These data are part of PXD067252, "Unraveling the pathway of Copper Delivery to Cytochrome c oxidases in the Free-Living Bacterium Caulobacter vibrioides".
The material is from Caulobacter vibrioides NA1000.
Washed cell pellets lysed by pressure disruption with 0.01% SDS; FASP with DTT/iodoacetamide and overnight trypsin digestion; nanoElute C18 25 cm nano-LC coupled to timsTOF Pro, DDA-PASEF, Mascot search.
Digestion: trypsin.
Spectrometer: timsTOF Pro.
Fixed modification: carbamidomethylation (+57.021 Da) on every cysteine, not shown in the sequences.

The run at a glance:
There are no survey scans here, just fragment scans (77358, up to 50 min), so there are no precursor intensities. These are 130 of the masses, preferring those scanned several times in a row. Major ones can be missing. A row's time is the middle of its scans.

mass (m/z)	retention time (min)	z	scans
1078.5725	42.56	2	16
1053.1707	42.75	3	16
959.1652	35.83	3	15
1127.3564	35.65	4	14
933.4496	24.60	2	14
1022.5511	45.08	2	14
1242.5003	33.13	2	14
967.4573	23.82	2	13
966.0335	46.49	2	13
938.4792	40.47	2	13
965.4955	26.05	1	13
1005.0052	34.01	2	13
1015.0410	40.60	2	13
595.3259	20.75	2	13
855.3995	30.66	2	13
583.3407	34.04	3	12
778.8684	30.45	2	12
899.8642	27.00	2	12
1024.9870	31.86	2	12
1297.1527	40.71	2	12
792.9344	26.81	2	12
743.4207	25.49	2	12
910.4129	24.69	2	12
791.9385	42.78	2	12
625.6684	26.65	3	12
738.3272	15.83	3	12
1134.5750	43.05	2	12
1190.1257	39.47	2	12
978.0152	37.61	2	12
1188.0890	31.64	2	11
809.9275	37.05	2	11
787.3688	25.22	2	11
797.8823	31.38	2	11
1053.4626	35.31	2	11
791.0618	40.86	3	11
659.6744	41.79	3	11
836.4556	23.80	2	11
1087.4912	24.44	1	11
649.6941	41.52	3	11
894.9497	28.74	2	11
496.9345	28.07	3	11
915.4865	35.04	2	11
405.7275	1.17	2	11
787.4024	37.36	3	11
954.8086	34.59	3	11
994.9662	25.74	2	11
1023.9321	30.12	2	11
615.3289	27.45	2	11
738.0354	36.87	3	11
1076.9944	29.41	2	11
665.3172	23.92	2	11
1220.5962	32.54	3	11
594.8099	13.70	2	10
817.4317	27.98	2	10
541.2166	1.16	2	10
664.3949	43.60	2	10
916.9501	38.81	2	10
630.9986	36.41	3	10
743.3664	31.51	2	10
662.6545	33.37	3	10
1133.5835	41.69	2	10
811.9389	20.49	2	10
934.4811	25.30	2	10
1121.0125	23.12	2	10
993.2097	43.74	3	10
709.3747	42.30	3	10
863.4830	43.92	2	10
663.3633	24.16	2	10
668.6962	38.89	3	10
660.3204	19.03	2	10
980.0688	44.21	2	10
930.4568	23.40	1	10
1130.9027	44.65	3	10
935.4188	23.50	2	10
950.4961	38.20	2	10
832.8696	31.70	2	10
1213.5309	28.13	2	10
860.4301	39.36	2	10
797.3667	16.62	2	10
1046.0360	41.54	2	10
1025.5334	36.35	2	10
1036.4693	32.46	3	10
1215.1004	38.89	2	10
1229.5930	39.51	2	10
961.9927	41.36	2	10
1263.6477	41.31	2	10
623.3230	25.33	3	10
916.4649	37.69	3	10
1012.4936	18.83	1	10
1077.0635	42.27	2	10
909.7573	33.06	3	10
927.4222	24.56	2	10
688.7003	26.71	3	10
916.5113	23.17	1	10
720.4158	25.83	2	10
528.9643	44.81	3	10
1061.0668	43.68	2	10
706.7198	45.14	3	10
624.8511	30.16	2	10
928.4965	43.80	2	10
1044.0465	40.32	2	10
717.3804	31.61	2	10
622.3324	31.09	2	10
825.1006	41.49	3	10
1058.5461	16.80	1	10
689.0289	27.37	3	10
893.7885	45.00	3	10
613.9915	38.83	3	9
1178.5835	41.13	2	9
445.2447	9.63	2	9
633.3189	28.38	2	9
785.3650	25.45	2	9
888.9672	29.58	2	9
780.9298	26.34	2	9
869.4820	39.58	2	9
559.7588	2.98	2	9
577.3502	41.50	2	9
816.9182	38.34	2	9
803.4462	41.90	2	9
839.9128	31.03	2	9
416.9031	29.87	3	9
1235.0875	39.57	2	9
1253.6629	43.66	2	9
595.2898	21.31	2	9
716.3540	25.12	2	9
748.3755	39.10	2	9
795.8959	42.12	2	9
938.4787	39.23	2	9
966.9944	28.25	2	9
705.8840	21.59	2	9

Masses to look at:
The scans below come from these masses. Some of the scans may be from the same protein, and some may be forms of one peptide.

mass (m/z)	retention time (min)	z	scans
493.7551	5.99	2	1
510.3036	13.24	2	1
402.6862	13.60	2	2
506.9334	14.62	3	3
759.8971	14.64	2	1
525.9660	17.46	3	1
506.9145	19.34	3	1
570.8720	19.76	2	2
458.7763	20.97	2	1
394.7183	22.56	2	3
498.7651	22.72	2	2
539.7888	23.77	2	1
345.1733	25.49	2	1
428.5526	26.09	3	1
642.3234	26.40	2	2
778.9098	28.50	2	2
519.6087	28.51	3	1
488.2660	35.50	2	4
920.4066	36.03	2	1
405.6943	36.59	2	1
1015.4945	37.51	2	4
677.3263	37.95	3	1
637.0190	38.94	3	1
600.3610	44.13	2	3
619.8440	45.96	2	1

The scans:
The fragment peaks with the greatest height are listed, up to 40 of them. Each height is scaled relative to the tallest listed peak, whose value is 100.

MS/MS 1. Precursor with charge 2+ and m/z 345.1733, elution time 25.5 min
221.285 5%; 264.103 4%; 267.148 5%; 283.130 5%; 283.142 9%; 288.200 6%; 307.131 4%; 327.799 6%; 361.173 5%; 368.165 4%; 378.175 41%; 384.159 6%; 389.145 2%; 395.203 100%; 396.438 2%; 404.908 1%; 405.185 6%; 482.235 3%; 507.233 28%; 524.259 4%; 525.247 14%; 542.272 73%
Marked peaks: no assignments
Plausible peptides: none found

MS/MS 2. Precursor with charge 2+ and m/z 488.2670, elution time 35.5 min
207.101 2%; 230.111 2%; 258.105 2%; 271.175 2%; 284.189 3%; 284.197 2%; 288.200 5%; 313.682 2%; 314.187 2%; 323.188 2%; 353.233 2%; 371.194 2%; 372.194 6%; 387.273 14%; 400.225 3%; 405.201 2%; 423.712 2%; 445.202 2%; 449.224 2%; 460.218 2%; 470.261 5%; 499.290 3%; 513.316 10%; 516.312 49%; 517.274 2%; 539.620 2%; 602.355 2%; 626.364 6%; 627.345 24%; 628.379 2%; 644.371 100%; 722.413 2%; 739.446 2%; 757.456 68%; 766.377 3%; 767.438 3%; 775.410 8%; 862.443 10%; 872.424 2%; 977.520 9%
Marked peaks: [(271.175, "y2-17"), (288.200, "y2"), (313.682, "y5-18^2"), (371.194, "internal-IQE"), (387.273, "y3"), (460.218, "b4"), (470.261, "internal-IQEV"), (499.290, "y4-17"), (516.312, "y4"), (626.364, "y5-18"), (627.345, "y5-17"), (644.371, "y5"), (739.446, "y6-18"), (757.456, "y6")]
Plausible peptides:
  SMIQEVLR (confidence 99%)
From: Magnesium and cobalt efflux protein corC-like protein (CCNA_00369, A0A0H3C5Q3)

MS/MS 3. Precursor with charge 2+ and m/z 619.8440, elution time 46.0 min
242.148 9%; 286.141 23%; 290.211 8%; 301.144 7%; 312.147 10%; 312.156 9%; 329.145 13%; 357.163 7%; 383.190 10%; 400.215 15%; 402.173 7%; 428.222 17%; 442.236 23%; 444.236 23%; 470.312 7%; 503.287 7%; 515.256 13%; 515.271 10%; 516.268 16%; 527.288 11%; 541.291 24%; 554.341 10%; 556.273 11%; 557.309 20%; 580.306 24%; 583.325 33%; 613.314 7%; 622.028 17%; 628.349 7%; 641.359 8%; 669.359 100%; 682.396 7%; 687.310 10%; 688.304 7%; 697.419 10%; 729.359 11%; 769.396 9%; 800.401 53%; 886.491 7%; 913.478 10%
Marked peaks: [(286.141, "b3"), (428.222, "b5"), (541.291, "b6"), (580.306, "b7-18"), (641.359, "y6"), (669.359, "b8"), (800.401, "b9"), (913.478, "b10")]
Plausible peptides:
  DAVAALGAMLPLP (confidence 99%)
From: Phosphohydrolase, MutT/nudix family (CCNA_01623, A0A0H3C727)

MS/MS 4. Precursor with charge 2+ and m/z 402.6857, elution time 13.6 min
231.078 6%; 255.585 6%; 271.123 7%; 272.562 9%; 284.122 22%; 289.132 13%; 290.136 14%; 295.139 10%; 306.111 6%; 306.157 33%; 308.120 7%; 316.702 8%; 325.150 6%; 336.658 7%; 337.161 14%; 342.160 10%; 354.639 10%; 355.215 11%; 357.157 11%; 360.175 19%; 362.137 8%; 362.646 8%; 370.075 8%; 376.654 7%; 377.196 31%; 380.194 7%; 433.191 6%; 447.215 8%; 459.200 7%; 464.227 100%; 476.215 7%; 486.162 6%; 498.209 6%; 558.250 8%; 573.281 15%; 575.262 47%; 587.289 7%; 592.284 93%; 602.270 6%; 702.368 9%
Marked peaks: [(289.132, "y2-17"), (306.157, "y2"), (336.658, "y6-17^2"), (360.175, "y3-17"), (377.196, "y3"), (464.227, "y4"), (575.262, "y5-17"), (592.284, "y5")]
Plausible peptides:
  DPQSAMR (confidence 99%)
From: pyridoxal kinase (CCNA_00256, A0A0H3C5I0)

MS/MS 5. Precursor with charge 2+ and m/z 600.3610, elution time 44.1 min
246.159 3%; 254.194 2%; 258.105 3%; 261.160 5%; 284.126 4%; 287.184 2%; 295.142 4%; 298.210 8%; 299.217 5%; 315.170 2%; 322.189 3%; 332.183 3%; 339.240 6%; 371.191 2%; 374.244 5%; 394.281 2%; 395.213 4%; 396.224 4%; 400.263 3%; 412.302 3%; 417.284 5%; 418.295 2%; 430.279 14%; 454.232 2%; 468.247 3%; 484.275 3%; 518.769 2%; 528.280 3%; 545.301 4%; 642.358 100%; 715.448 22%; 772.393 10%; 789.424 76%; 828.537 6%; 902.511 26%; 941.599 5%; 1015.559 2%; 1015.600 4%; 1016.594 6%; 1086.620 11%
Marked peaks: [(246.159, "y2"), (261.160, "internal-IF"), (284.126, "internal-PDA"), (298.210, "b3"), (371.191, "internal-DAIA"), (374.244, "internal-LIF"), (395.213, "y7^2"), (430.279, "y4"), (468.247, "internal-PDAIA"), (528.280, "y5-17"), (545.301, "y5"), (642.358, "y6"), (772.393, "y7-17"), (789.424, "y7"), (902.511, "y8"), (1015.600, "y9"), (1086.620, "y10")]
Plausible peptides:
  LALIFPDAIAR (confidence 99%)
From: Magnesium and cobalt efflux protein corC-like protein (CCNA_00369, A0A0H3C5Q3)

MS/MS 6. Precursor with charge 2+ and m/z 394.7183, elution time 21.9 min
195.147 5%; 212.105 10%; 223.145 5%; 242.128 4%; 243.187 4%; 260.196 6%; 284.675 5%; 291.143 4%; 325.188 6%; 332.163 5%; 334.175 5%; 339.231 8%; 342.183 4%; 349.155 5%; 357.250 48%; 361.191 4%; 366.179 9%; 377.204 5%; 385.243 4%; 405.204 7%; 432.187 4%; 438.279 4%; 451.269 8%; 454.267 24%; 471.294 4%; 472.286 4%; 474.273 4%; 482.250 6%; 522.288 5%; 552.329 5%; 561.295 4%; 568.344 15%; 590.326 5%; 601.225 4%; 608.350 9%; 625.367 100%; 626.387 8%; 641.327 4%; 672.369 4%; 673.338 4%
Marked peaks: [(260.196, "y2"), (284.675, "y5^2"), (325.188, "internal-NPL"), (357.250, "y3"), (366.179, "internal-GPNP"), (432.187, "b4"), (454.267, "y4-17"), (471.294, "y4"), (568.344, "y5"), (625.367, "y6")]
Plausible peptides:
  YGPNPLK (confidence 99%)
From: Conserved hypothetical membrane protein (CCNA_02260, A0A0H3C9Y9)

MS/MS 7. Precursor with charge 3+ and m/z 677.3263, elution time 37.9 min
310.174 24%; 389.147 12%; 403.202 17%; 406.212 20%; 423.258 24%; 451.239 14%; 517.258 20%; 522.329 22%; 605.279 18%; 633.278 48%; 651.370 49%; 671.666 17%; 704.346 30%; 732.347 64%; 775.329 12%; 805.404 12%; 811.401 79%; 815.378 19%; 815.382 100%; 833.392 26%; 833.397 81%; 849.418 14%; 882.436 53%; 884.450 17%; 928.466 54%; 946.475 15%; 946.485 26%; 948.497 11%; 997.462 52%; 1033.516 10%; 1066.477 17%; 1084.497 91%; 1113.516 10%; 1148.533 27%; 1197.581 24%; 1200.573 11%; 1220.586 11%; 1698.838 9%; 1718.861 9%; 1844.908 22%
Marked peaks: [(310.174, "y2"), (389.147, "internal-CEV"), (423.258, "y3"), (517.258, "b10^2"), (522.329, "y4"), (605.279, "a6"), (633.278, "b6"), (651.370, "y5"), (704.346, "a7"), (732.347, "b7"), (811.401, "y6"), (815.382, "b8-18"), (833.392, "b8"), (882.436, "y7"), (928.466, "b9-18"), (946.475, "b9"), (997.462, "y8"), (1033.516, "b10"), (1066.477, "y9-18"), (1084.497, "y9"), (1148.533, "b11"), (1197.581, "y10")]
Plausible peptides:
  GFAHGYVTLSDACEVLYK (confidence 99%)
From: dTDP-4-dehydrorhamnose 3,5-epimerase (CCNA_03748, A0A0H3CD10)

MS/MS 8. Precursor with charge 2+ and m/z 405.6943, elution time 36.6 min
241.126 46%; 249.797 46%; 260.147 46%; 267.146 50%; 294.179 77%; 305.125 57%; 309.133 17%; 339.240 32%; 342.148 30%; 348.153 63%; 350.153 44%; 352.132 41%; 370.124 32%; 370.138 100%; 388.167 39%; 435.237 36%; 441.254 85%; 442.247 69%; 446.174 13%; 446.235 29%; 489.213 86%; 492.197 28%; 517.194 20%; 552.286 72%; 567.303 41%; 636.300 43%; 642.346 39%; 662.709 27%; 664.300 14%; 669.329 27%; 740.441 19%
Marked peaks: [(294.179, "y2"), (446.174, "b5")]
Plausible peptides:
  GGPSM(+15.99)AFK (confidence 90%)
From: peptidoglycan glycosyltransferase (pbpZ, A0A0H3CCU5)

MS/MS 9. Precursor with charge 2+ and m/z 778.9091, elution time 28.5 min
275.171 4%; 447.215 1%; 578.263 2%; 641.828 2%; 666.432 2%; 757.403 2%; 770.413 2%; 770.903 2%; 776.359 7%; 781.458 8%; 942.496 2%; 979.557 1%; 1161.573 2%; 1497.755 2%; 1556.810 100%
Marked peaks: [(275.171, "y3"), (447.215, "y5"), (578.263, "y6"), (641.828, "b12^2"), (666.432, "b6"), (776.359, "y8"), (781.458, "b7"), (979.557, "b9"), (1556.810, "prec")]
Plausible peptides:
  RPTVIVDPTMGDAGK (confidence 90%)
From: pyridoxal kinase (CCNA_00256, A0A0H3C5I0)

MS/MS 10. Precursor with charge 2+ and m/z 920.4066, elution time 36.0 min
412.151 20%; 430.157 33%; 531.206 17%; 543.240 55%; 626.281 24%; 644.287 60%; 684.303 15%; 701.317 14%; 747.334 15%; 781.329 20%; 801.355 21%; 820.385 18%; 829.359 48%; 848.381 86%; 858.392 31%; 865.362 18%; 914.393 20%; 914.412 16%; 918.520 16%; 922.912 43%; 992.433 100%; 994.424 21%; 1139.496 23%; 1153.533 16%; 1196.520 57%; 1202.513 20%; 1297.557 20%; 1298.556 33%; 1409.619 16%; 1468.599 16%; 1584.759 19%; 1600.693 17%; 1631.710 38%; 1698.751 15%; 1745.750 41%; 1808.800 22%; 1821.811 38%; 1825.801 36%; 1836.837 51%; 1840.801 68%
Marked peaks: [(412.151, "b5-18"), (430.157, "b5"), (543.240, "b6"), (626.281, "b7-18"), (644.287, "b7"), (701.317, "b8"), (781.329, "y6"), (820.385, "a9"), (848.381, "b9"), (992.433, "y9"), (1139.496, "y10"), (1196.520, "y11"), (1297.557, "y12")]
Plausible peptides:
  GDDAALTGFPGGPYDACR (confidence 90%)
From: Periplasmic protein (CCNA_00023, A0A0H3C5S3)

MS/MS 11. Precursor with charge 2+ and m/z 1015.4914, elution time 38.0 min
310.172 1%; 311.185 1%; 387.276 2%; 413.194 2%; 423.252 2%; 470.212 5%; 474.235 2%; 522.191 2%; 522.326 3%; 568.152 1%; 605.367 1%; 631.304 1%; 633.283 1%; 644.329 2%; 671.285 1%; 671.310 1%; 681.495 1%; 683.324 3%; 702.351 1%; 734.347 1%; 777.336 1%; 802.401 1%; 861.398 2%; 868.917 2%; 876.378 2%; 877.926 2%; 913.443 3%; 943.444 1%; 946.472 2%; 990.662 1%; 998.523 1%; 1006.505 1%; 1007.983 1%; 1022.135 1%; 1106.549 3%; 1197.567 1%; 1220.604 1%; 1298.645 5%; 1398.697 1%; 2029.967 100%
The same neutral mass as scan 7, at another charge and at about the same time. Shared peaks include that scan's b6, b9, y2, y3, y4 and y10.
Marked peaks: [(310.172, "y2"), (413.194, "b4"), (423.252, "y3"), (470.212, "b5"), (522.326, "y4"), (633.283, "b6"), (868.917, "y15-18^2"), (877.926, "y15^2"), (913.443, "y16^2"), (946.472, "b9"), (1197.567, "y10"), (1298.645, "y11"), (2029.967, "prec")]
Plausible peptides:
  GFAHGYVTLSDACEVLYK (confidence 99%)
From: dTDP-4-dehydrorhamnose 3,5-epimerase (CCNA_03748, A0A0H3CD10)

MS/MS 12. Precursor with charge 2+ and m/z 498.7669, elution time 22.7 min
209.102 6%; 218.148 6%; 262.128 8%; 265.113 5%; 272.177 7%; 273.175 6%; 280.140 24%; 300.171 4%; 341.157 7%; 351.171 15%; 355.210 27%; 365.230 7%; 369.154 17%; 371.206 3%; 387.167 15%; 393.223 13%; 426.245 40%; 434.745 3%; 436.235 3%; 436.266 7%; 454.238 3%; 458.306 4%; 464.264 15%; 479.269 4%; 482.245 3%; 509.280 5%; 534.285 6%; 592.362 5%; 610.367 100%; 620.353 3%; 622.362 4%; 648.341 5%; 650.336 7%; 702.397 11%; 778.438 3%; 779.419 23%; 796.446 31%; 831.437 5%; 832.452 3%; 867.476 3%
Marked peaks: [(209.102, "internal-AH"), (218.148, "y2"), (272.177, "internal-WL-28"), (280.140, "internal-AAH"), (300.171, "internal-WL"), (355.210, "y3"), (369.154, "b3-18"), (371.206, "internal-AWL"), (387.167, "b3"), (393.223, "internal-LAAH"), (426.245, "y4"), (482.245, "b4-18"), (610.367, "y6"), (779.419, "y7-17"), (796.446, "y7"), (867.476, "y8")]
Plausible peptides:
  EAWLAAHAK (confidence 99%)
From: pyridoxal kinase (CCNA_00256, A0A0H3C5I0)

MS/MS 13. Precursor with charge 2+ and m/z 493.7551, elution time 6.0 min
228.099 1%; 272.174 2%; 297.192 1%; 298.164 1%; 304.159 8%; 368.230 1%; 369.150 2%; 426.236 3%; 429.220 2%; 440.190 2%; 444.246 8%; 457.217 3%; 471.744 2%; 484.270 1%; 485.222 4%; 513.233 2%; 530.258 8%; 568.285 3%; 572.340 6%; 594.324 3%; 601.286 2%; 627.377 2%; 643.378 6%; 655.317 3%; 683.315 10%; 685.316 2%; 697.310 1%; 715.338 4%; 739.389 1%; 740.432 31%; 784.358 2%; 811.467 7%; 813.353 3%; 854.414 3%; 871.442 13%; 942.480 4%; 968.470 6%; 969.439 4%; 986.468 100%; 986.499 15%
Marked peaks: [(272.174, "y2"), (627.377, "y5"), (715.338, "b6"), (739.389, "y6-17"), (986.499, "prec")]
Plausible peptides:
  TEEAQRPR (confidence 90%)
From: Phosphohydrolase, MutT/nudix family (CCNA_01623, A0A0H3C727)
Apparently also in the isolation window: SSAPAKPAEK, charge 2, m/z 493.27; its peaks: y4 444.246, y5 572.340, y6 643.378, y7 740.432, y8 811.467

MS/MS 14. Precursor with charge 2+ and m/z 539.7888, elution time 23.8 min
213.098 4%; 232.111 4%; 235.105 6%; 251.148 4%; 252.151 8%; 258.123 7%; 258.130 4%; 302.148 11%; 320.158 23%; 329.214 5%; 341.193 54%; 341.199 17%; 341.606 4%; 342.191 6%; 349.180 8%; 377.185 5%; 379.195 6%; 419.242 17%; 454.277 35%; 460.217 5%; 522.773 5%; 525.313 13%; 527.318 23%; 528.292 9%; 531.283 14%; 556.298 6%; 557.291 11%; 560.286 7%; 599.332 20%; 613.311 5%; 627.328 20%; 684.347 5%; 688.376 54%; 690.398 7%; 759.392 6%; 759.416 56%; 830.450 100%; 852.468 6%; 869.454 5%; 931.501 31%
Marked peaks: [(235.105, "internal-AY"), (251.148, "internal-LH"), (302.148, "b3-18"), (320.158, "b3"), (341.193, "y3"), (454.277, "y4"), (525.313, "y5"), (688.376, "y6"), (759.416, "y7"), (830.450, "y8"), (931.501, "y9")]
Plausible peptides:
  FTAAYALHGK (confidence 99%)
From: Periplasmic protein (CCNA_00023, A0A0H3C5S3)

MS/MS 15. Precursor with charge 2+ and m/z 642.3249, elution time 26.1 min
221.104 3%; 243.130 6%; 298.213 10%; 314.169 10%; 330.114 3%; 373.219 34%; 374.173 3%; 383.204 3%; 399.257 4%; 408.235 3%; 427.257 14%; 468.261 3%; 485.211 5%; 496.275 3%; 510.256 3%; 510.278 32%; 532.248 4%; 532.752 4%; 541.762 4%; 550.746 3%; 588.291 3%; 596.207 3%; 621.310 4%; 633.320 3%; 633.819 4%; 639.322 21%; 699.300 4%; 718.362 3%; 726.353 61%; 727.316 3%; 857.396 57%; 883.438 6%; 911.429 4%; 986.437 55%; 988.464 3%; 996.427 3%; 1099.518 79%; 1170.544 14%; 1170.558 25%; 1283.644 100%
Marked peaks: [(298.213, "b3"), (314.169, "internal-ALE"), (373.219, "y3"), (374.173, "internal-LEM"), (399.257, "a4"), (427.257, "b4"), (485.211, "y8-17^2"), (510.278, "y4"), (621.310, "y5-18"), (633.320, "prec-18^2"), (633.819, "prec-18^2+i"), (639.322, "y5"), (726.353, "y6"), (857.396, "y7"), (883.438, "a8"), (911.429, "b8"), (986.437, "y8"), (1099.518, "y9"), (1170.558, "y10"), (1283.644, "prec")]
Plausible peptides:
  LALEMSEHPTR (confidence 99%)
From: Magnesium and cobalt efflux protein corC-like protein (CCNA_00369, A0A0H3C5Q3)

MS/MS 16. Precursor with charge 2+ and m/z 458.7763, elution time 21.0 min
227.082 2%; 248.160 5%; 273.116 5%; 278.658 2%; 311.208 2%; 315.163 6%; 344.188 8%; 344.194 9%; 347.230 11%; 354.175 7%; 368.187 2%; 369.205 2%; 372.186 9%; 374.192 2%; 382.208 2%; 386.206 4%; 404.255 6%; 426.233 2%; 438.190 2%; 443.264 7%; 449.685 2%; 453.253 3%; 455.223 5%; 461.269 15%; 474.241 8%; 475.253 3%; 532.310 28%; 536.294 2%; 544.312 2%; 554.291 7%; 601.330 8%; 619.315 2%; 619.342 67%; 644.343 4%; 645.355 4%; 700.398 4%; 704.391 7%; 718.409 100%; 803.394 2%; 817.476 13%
Marked peaks: [(248.160, "y2"), (347.230, "y3"), (404.255, "y4"), (443.264, "y5-18"), (461.269, "y5"), (532.310, "y6"), (601.330, "y7-18"), (619.342, "y7"), (700.398, "y8-18"), (718.409, "y8"), (817.476, "y9")]
Plausible peptides:
  VVVSAGGVTK (confidence 99%)
From: Periplasmic protein (CCNA_00023, A0A0H3C5S3)

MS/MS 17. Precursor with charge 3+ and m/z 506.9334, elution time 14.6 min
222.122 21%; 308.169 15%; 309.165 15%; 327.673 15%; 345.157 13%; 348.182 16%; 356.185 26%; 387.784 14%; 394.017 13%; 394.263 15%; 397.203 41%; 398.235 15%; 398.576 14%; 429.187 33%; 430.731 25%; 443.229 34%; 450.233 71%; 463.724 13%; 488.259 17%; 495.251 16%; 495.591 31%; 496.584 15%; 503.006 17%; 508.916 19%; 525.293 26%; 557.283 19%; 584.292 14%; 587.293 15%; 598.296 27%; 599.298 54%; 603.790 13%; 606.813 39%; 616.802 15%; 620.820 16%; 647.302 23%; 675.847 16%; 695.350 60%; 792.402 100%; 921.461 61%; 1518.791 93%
Marked peaks: [(308.169, "b3"), (348.182, "y6^2"), (429.187, "internal-HYQ"), (443.229, "y4-18"), (450.233, "y11^3"), (557.283, "internal-HYQK"), (598.296, "y5"), (599.298, "b5"), (620.820, "b11-17^2"), (695.350, "y6"), (792.402, "y7"), (1518.791, "prec")]
Plausible peptides:
  GLHYQKPPHAQDK (confidence 90%)
From: dTDP-4-dehydrorhamnose 3,5-epimerase (CCNA_03748, A0A0H3CD10)

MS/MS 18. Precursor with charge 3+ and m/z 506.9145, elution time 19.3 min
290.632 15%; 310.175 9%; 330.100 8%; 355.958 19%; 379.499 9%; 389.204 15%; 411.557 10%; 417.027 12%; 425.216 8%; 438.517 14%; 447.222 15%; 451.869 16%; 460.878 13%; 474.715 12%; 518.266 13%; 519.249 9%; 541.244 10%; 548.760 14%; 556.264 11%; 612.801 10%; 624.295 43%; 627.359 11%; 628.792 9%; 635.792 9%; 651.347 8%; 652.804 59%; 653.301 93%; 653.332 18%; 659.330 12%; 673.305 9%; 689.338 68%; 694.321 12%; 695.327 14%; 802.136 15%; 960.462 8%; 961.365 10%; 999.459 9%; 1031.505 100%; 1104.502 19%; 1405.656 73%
Marked peaks: [(519.249, "b10-18^2"), (624.295, "y11^2"), (652.804, "y12^2"), (653.301, "y12^2+i"), (689.338, "y6"), (694.321, "y13-18^2"), (960.462, "y8"), (1031.505, "y9"), (1405.656, "y13")]
Plausible peptides:
  LTGTDARDPQSAMR (confidence 90%)
From: pyridoxal kinase (CCNA_00256, A0A0H3C5I0)

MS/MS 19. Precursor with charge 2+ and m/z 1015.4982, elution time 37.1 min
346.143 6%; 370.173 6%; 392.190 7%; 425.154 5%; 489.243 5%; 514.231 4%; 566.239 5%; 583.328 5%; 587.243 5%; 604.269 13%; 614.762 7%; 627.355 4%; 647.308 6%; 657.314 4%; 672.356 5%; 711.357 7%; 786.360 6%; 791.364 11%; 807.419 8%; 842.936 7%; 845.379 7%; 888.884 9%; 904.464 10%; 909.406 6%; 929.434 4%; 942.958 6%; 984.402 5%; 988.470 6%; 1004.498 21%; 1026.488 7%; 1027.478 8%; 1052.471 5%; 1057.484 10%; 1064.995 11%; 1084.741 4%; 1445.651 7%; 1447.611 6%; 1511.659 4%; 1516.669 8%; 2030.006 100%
Marked peaks: no assignments
Plausible peptides: unknown

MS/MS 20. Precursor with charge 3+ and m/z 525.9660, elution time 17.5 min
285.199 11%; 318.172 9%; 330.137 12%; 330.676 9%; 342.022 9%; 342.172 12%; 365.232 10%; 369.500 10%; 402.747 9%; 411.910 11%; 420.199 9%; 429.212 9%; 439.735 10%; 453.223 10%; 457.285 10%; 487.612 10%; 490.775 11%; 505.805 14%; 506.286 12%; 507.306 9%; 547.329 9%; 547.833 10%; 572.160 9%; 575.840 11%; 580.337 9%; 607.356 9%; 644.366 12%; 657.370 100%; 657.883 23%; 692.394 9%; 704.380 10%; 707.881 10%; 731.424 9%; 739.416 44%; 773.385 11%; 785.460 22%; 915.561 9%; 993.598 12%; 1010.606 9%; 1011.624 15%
Marked peaks: [(457.285, "y8^2"), (505.805, "y9^2"), (547.329, "y10-18^2"), (547.833, "y10-18^2+i"), (657.370, "y6"), (692.394, "b13-18^2"), (785.460, "y7"), (993.598, "y9-17"), (1010.606, "y9")]
Plausible peptides:
  VYTTTPKKPNSALR (confidence 90%)
From: Small ribosomal subunit protein uS12 (rpsL, B8H416)

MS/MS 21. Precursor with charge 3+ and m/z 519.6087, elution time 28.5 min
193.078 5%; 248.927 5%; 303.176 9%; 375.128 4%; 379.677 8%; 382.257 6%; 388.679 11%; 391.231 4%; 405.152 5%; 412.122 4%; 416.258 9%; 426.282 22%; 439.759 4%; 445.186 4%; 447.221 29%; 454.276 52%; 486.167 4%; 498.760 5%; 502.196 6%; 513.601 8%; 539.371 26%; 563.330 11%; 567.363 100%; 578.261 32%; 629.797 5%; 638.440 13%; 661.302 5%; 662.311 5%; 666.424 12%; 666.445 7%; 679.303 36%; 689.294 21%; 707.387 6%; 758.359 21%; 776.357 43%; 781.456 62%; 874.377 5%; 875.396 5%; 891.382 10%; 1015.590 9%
The same neutral mass as scan 9, at another charge and at about the same time. Shared peaks include scan 9's b6, b7, y5, y6 and y8.
Marked peaks: [(379.677, "y8-18^2"), (388.679, "y8^2"), (391.231, "b7^2"), (426.282, "a4"), (439.759, "b8^2"), (447.221, "y5"), (454.276, "b4"), (502.196, "internal-PTMGD"), (513.601, "prec-18^3"), (567.363, "b5"), (578.261, "y6"), (661.302, "y7-18"), (666.424, "b6"), (679.303, "y7"), (758.359, "y8-18"), (776.357, "y8"), (781.456, "b7"), (874.377, "y9-17"), (891.382, "y9")]
Plausible peptides:
  RPTVIVDPTMGDAGK (confidence 99%)
From: pyridoxal kinase (CCNA_00256, A0A0H3C5I0)

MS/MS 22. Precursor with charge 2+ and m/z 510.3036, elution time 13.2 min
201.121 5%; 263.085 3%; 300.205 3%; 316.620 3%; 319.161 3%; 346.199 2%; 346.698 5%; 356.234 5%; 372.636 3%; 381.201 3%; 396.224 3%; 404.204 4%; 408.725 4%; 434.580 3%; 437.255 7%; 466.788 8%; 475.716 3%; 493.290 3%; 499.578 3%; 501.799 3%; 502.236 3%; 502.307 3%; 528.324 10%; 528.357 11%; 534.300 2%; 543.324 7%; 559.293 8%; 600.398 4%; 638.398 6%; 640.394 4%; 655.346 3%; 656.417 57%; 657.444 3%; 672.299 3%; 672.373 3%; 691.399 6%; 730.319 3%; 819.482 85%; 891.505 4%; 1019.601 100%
Marked peaks: [(201.121, "b2"), (300.205, "y5^2"), (437.255, "b8^2"), (466.788, "y8^2"), (501.799, "prec-17^2"), (528.357, "y4"), (656.417, "y6"), (819.482, "y7"), (1019.601, "prec")]
Plausible peptides:
  SLYGAKRPK (confidence 99%)
From: Small ribosomal subunit protein uS12 (rpsL, B8H416)

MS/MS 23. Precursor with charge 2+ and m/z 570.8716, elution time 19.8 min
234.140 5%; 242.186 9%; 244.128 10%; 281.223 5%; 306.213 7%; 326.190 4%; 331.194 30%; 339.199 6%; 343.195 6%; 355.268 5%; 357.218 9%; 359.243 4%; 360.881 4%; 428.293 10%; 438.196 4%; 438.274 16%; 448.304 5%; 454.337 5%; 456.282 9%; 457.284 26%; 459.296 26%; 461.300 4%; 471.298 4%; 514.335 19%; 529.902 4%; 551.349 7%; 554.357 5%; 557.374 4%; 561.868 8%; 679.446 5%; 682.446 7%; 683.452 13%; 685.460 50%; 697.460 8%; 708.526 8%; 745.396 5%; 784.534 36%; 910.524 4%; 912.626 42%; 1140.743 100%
Marked peaks: [(242.186, "internal-LK"), (244.128, "internal-DK"), (331.194, "y3"), (339.199, "b3-18"), (355.268, "internal-ILK"), (357.218, "b3"), (438.274, "b4-18"), (448.304, "y8-17^2"), (454.337, "internal-KVIL"), (456.282, "b4"), (459.296, "y4"), (514.335, "y9^2"), (551.349, "b5-18"), (554.357, "y5-18"), (561.868, "prec-18^2"), (682.446, "b6"), (685.460, "y6"), (784.534, "y7"), (912.626, "y8"), (1140.743, "prec")]
Plausible peptides:
  IDKVILKPSK (confidence 99%)
From: Magnesium and cobalt efflux protein corC-like protein (CCNA_00369, A0A0H3C5Q3)

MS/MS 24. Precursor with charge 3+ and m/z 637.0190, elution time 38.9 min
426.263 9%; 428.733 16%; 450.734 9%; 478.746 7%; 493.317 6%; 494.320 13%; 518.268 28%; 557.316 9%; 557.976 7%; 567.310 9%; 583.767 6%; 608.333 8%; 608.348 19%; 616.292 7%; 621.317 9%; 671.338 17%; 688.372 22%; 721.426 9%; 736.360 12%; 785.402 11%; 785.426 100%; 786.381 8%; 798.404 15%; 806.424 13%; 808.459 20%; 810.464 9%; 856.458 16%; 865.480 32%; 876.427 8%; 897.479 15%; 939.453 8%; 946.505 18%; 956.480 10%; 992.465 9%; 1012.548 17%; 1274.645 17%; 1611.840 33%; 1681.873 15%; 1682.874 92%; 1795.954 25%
Marked peaks: [(493.317, "y4"), (721.426, "y6"), (806.424, "y14^2"), (808.459, "y7"), (865.480, "y8"), (1012.548, "y9"), (1611.840, "y14"), (1682.874, "y15"), (1795.954, "y16")]
Plausible peptides:
  LLAQIDKDFGSLDAFKK (confidence 99%)
From: Superoxide dismutase (CCNA_01855, A0A0H3C8Y7)

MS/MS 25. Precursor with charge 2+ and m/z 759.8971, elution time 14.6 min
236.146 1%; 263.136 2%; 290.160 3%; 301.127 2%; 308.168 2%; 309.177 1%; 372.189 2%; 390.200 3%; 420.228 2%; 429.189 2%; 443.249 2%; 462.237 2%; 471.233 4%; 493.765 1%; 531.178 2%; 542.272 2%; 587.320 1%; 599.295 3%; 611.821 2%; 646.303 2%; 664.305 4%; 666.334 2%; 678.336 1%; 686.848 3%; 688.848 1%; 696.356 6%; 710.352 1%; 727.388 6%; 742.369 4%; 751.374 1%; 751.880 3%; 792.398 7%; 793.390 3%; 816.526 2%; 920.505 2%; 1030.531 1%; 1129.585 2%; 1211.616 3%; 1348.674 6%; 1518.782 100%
The same neutral mass as scan 17, in a different charge state and at about the same time. The peaks in common include scan 17's b3, b5 and y7.
Marked peaks: [(290.160, "b3-18"), (308.168, "b3"), (372.189, "y3-18"), (390.200, "y3"), (429.189, "internal-HYQ"), (471.233, "b4"), (542.272, "internal-LHYQ"), (599.295, "b5"), (666.334, "y11-17^2"), (678.336, "b12-17^2"), (686.848, "b12^2"), (710.352, "b6-17"), (727.388, "b6"), (751.374, "prec-17^2"), (792.398, "y7"), (920.505, "y8"), (1030.531, "y9-18"), (1129.585, "b10"), (1211.616, "y10"), (1348.674, "y11"), (1518.782, "prec")]
Plausible peptides:
  GLHYQKPPHAQDK (confidence 99%)
From: dTDP-4-dehydrorhamnose 3,5-epimerase (CCNA_03748, A0A0H3CD10)

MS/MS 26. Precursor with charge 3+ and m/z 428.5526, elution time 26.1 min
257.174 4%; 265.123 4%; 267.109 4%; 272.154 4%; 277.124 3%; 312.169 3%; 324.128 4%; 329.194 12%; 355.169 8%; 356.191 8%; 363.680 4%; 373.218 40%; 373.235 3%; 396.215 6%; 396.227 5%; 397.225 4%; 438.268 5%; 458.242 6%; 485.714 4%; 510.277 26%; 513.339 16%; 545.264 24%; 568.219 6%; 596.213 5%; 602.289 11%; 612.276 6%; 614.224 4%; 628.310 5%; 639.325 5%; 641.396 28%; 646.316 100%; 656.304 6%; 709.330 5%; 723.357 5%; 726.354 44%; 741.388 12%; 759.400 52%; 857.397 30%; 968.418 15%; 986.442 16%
The same neutral mass as scan 15, in a different charge state and at about the same time. Shared peaks include that scan's y3, y4, y5, y6, y7 and y8.
Marked peaks: [(355.169, "y6-17^2"), (356.191, "y3-17"), (363.680, "y6^2"), (373.218, "y3"), (510.277, "y4"), (639.325, "y5"), (709.330, "y6-17"), (726.354, "y6"), (857.397, "y7"), (968.418, "y8-18"), (986.442, "y8")]
Plausible peptides:
  LALEMSEHPTR (confidence 99%)
From: Magnesium and cobalt efflux protein corC-like protein (CCNA_00369, A0A0H3C5Q3)

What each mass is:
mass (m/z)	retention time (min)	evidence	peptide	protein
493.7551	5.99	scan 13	TEEAQRPR	Phosphohydrolase, MutT/nudix family (A0A0H3C727)
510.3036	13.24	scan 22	SLYGAKRPK	rpsL
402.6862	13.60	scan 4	DPQSAMR	pyridoxal kinase (A0A0H3C5I0)
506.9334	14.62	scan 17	GLHYQKPPHAQDK	dTDP-4-dehydrorhamnose 3,5-epimerase (A0A0H3CD10)
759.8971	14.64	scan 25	GLHYQKPPHAQDK	dTDP-4-dehydrorhamnose 3,5-epimerase (A0A0H3CD10)
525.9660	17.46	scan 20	VYTTTPKKPNSALR	rpsL
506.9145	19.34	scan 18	LTGTDARDPQSAMR	pyridoxal kinase (A0A0H3C5I0)
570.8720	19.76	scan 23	IDKVILKPSK	Magnesium and cobalt efflux protein corC-like protein (A0A0H3C5Q3)
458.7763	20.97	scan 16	VVVSAGGVTK	Periplasmic protein (A0A0H3C5S3)
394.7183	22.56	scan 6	YGPNPLK	Conserved hypothetical membrane protein (A0A0H3C9Y9)
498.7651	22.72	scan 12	EAWLAAHAK	pyridoxal kinase (A0A0H3C5I0)
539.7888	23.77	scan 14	FTAAYALHGK	Periplasmic protein (A0A0H3C5S3)
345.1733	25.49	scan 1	unknown	-
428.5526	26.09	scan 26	LALEMSEHPTR	Magnesium and cobalt efflux protein corC-like protein (A0A0H3C5Q3)
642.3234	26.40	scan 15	LALEMSEHPTR	Magnesium and cobalt efflux protein corC-like protein (A0A0H3C5Q3)
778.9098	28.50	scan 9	RPTVIVDPTMGDAGK	pyridoxal kinase (A0A0H3C5I0)
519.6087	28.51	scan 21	RPTVIVDPTMGDAGK	pyridoxal kinase (A0A0H3C5I0)
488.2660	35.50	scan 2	SMIQEVLR	Magnesium and cobalt efflux protein corC-like protein (A0A0H3C5Q3)
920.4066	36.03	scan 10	GDDAALTGFPGGPYDACR	Periplasmic protein (A0A0H3C5S3)
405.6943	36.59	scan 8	GGPSM(+15.99)AFK	pbpZ
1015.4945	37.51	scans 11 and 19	GFAHGYVTLSDACEVLYK	dTDP-4-dehydrorhamnose 3,5-epimerase (A0A0H3CD10)
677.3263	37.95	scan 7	GFAHGYVTLSDACEVLYK	dTDP-4-dehydrorhamnose 3,5-epimerase (A0A0H3CD10)
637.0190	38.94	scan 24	LLAQIDKDFGSLDAFKK	Superoxide dismutase (A0A0H3C8Y7)
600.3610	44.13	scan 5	LALIFPDAIAR	Magnesium and cobalt efflux protein corC-like protein (A0A0H3C5Q3)
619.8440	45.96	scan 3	DAVAALGAMLPLP	Phosphohydrolase, MutT/nudix family (A0A0H3C727)

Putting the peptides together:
- Scans 2, 5, 15, 23 and 26: 4 peptides of Magnesium and cobalt efflux protein corC-like protein (CCNA_00369, A0A0H3C5Q3). These scans cover residues 47-57, 127-137, 202-209 and 420-429 of its 437 residues.
- Scans 3 and 13: 2 peptides of Phosphohydrolase, MutT/nudix family (CCNA_01623, A0A0H3C727). These scans cover residues 2-9 and 127-139 of its 139 residues.
- Scans 4, 9, 12, 18 and 21: 4 peptides of pyridoxal kinase (CCNA_00256, A0A0H3C5I0). These scans cover residues 112-126, 159-172 and 201-209 of its 283 residues.
- Scans 7, 11, 17 and 25: 2 peptides of dTDP-4-dehydrorhamnose 3,5-epimerase (CCNA_03748, A0A0H3CD10). These scans cover residues 60-72 and 116-133 of its 185 residues.
- Scans 10, 14 and 16: 3 peptides of Periplasmic protein (CCNA_00023, A0A0H3C5S3). These scans cover residues 47-56, 58-67 and 91-108 of its 110 residues.
- Scans 20 and 22: 2 peptides of Small ribosomal subunit protein uS12 (rpsL, B8H416). These scans cover residues 37-50 and 115-123 of its 123 residues.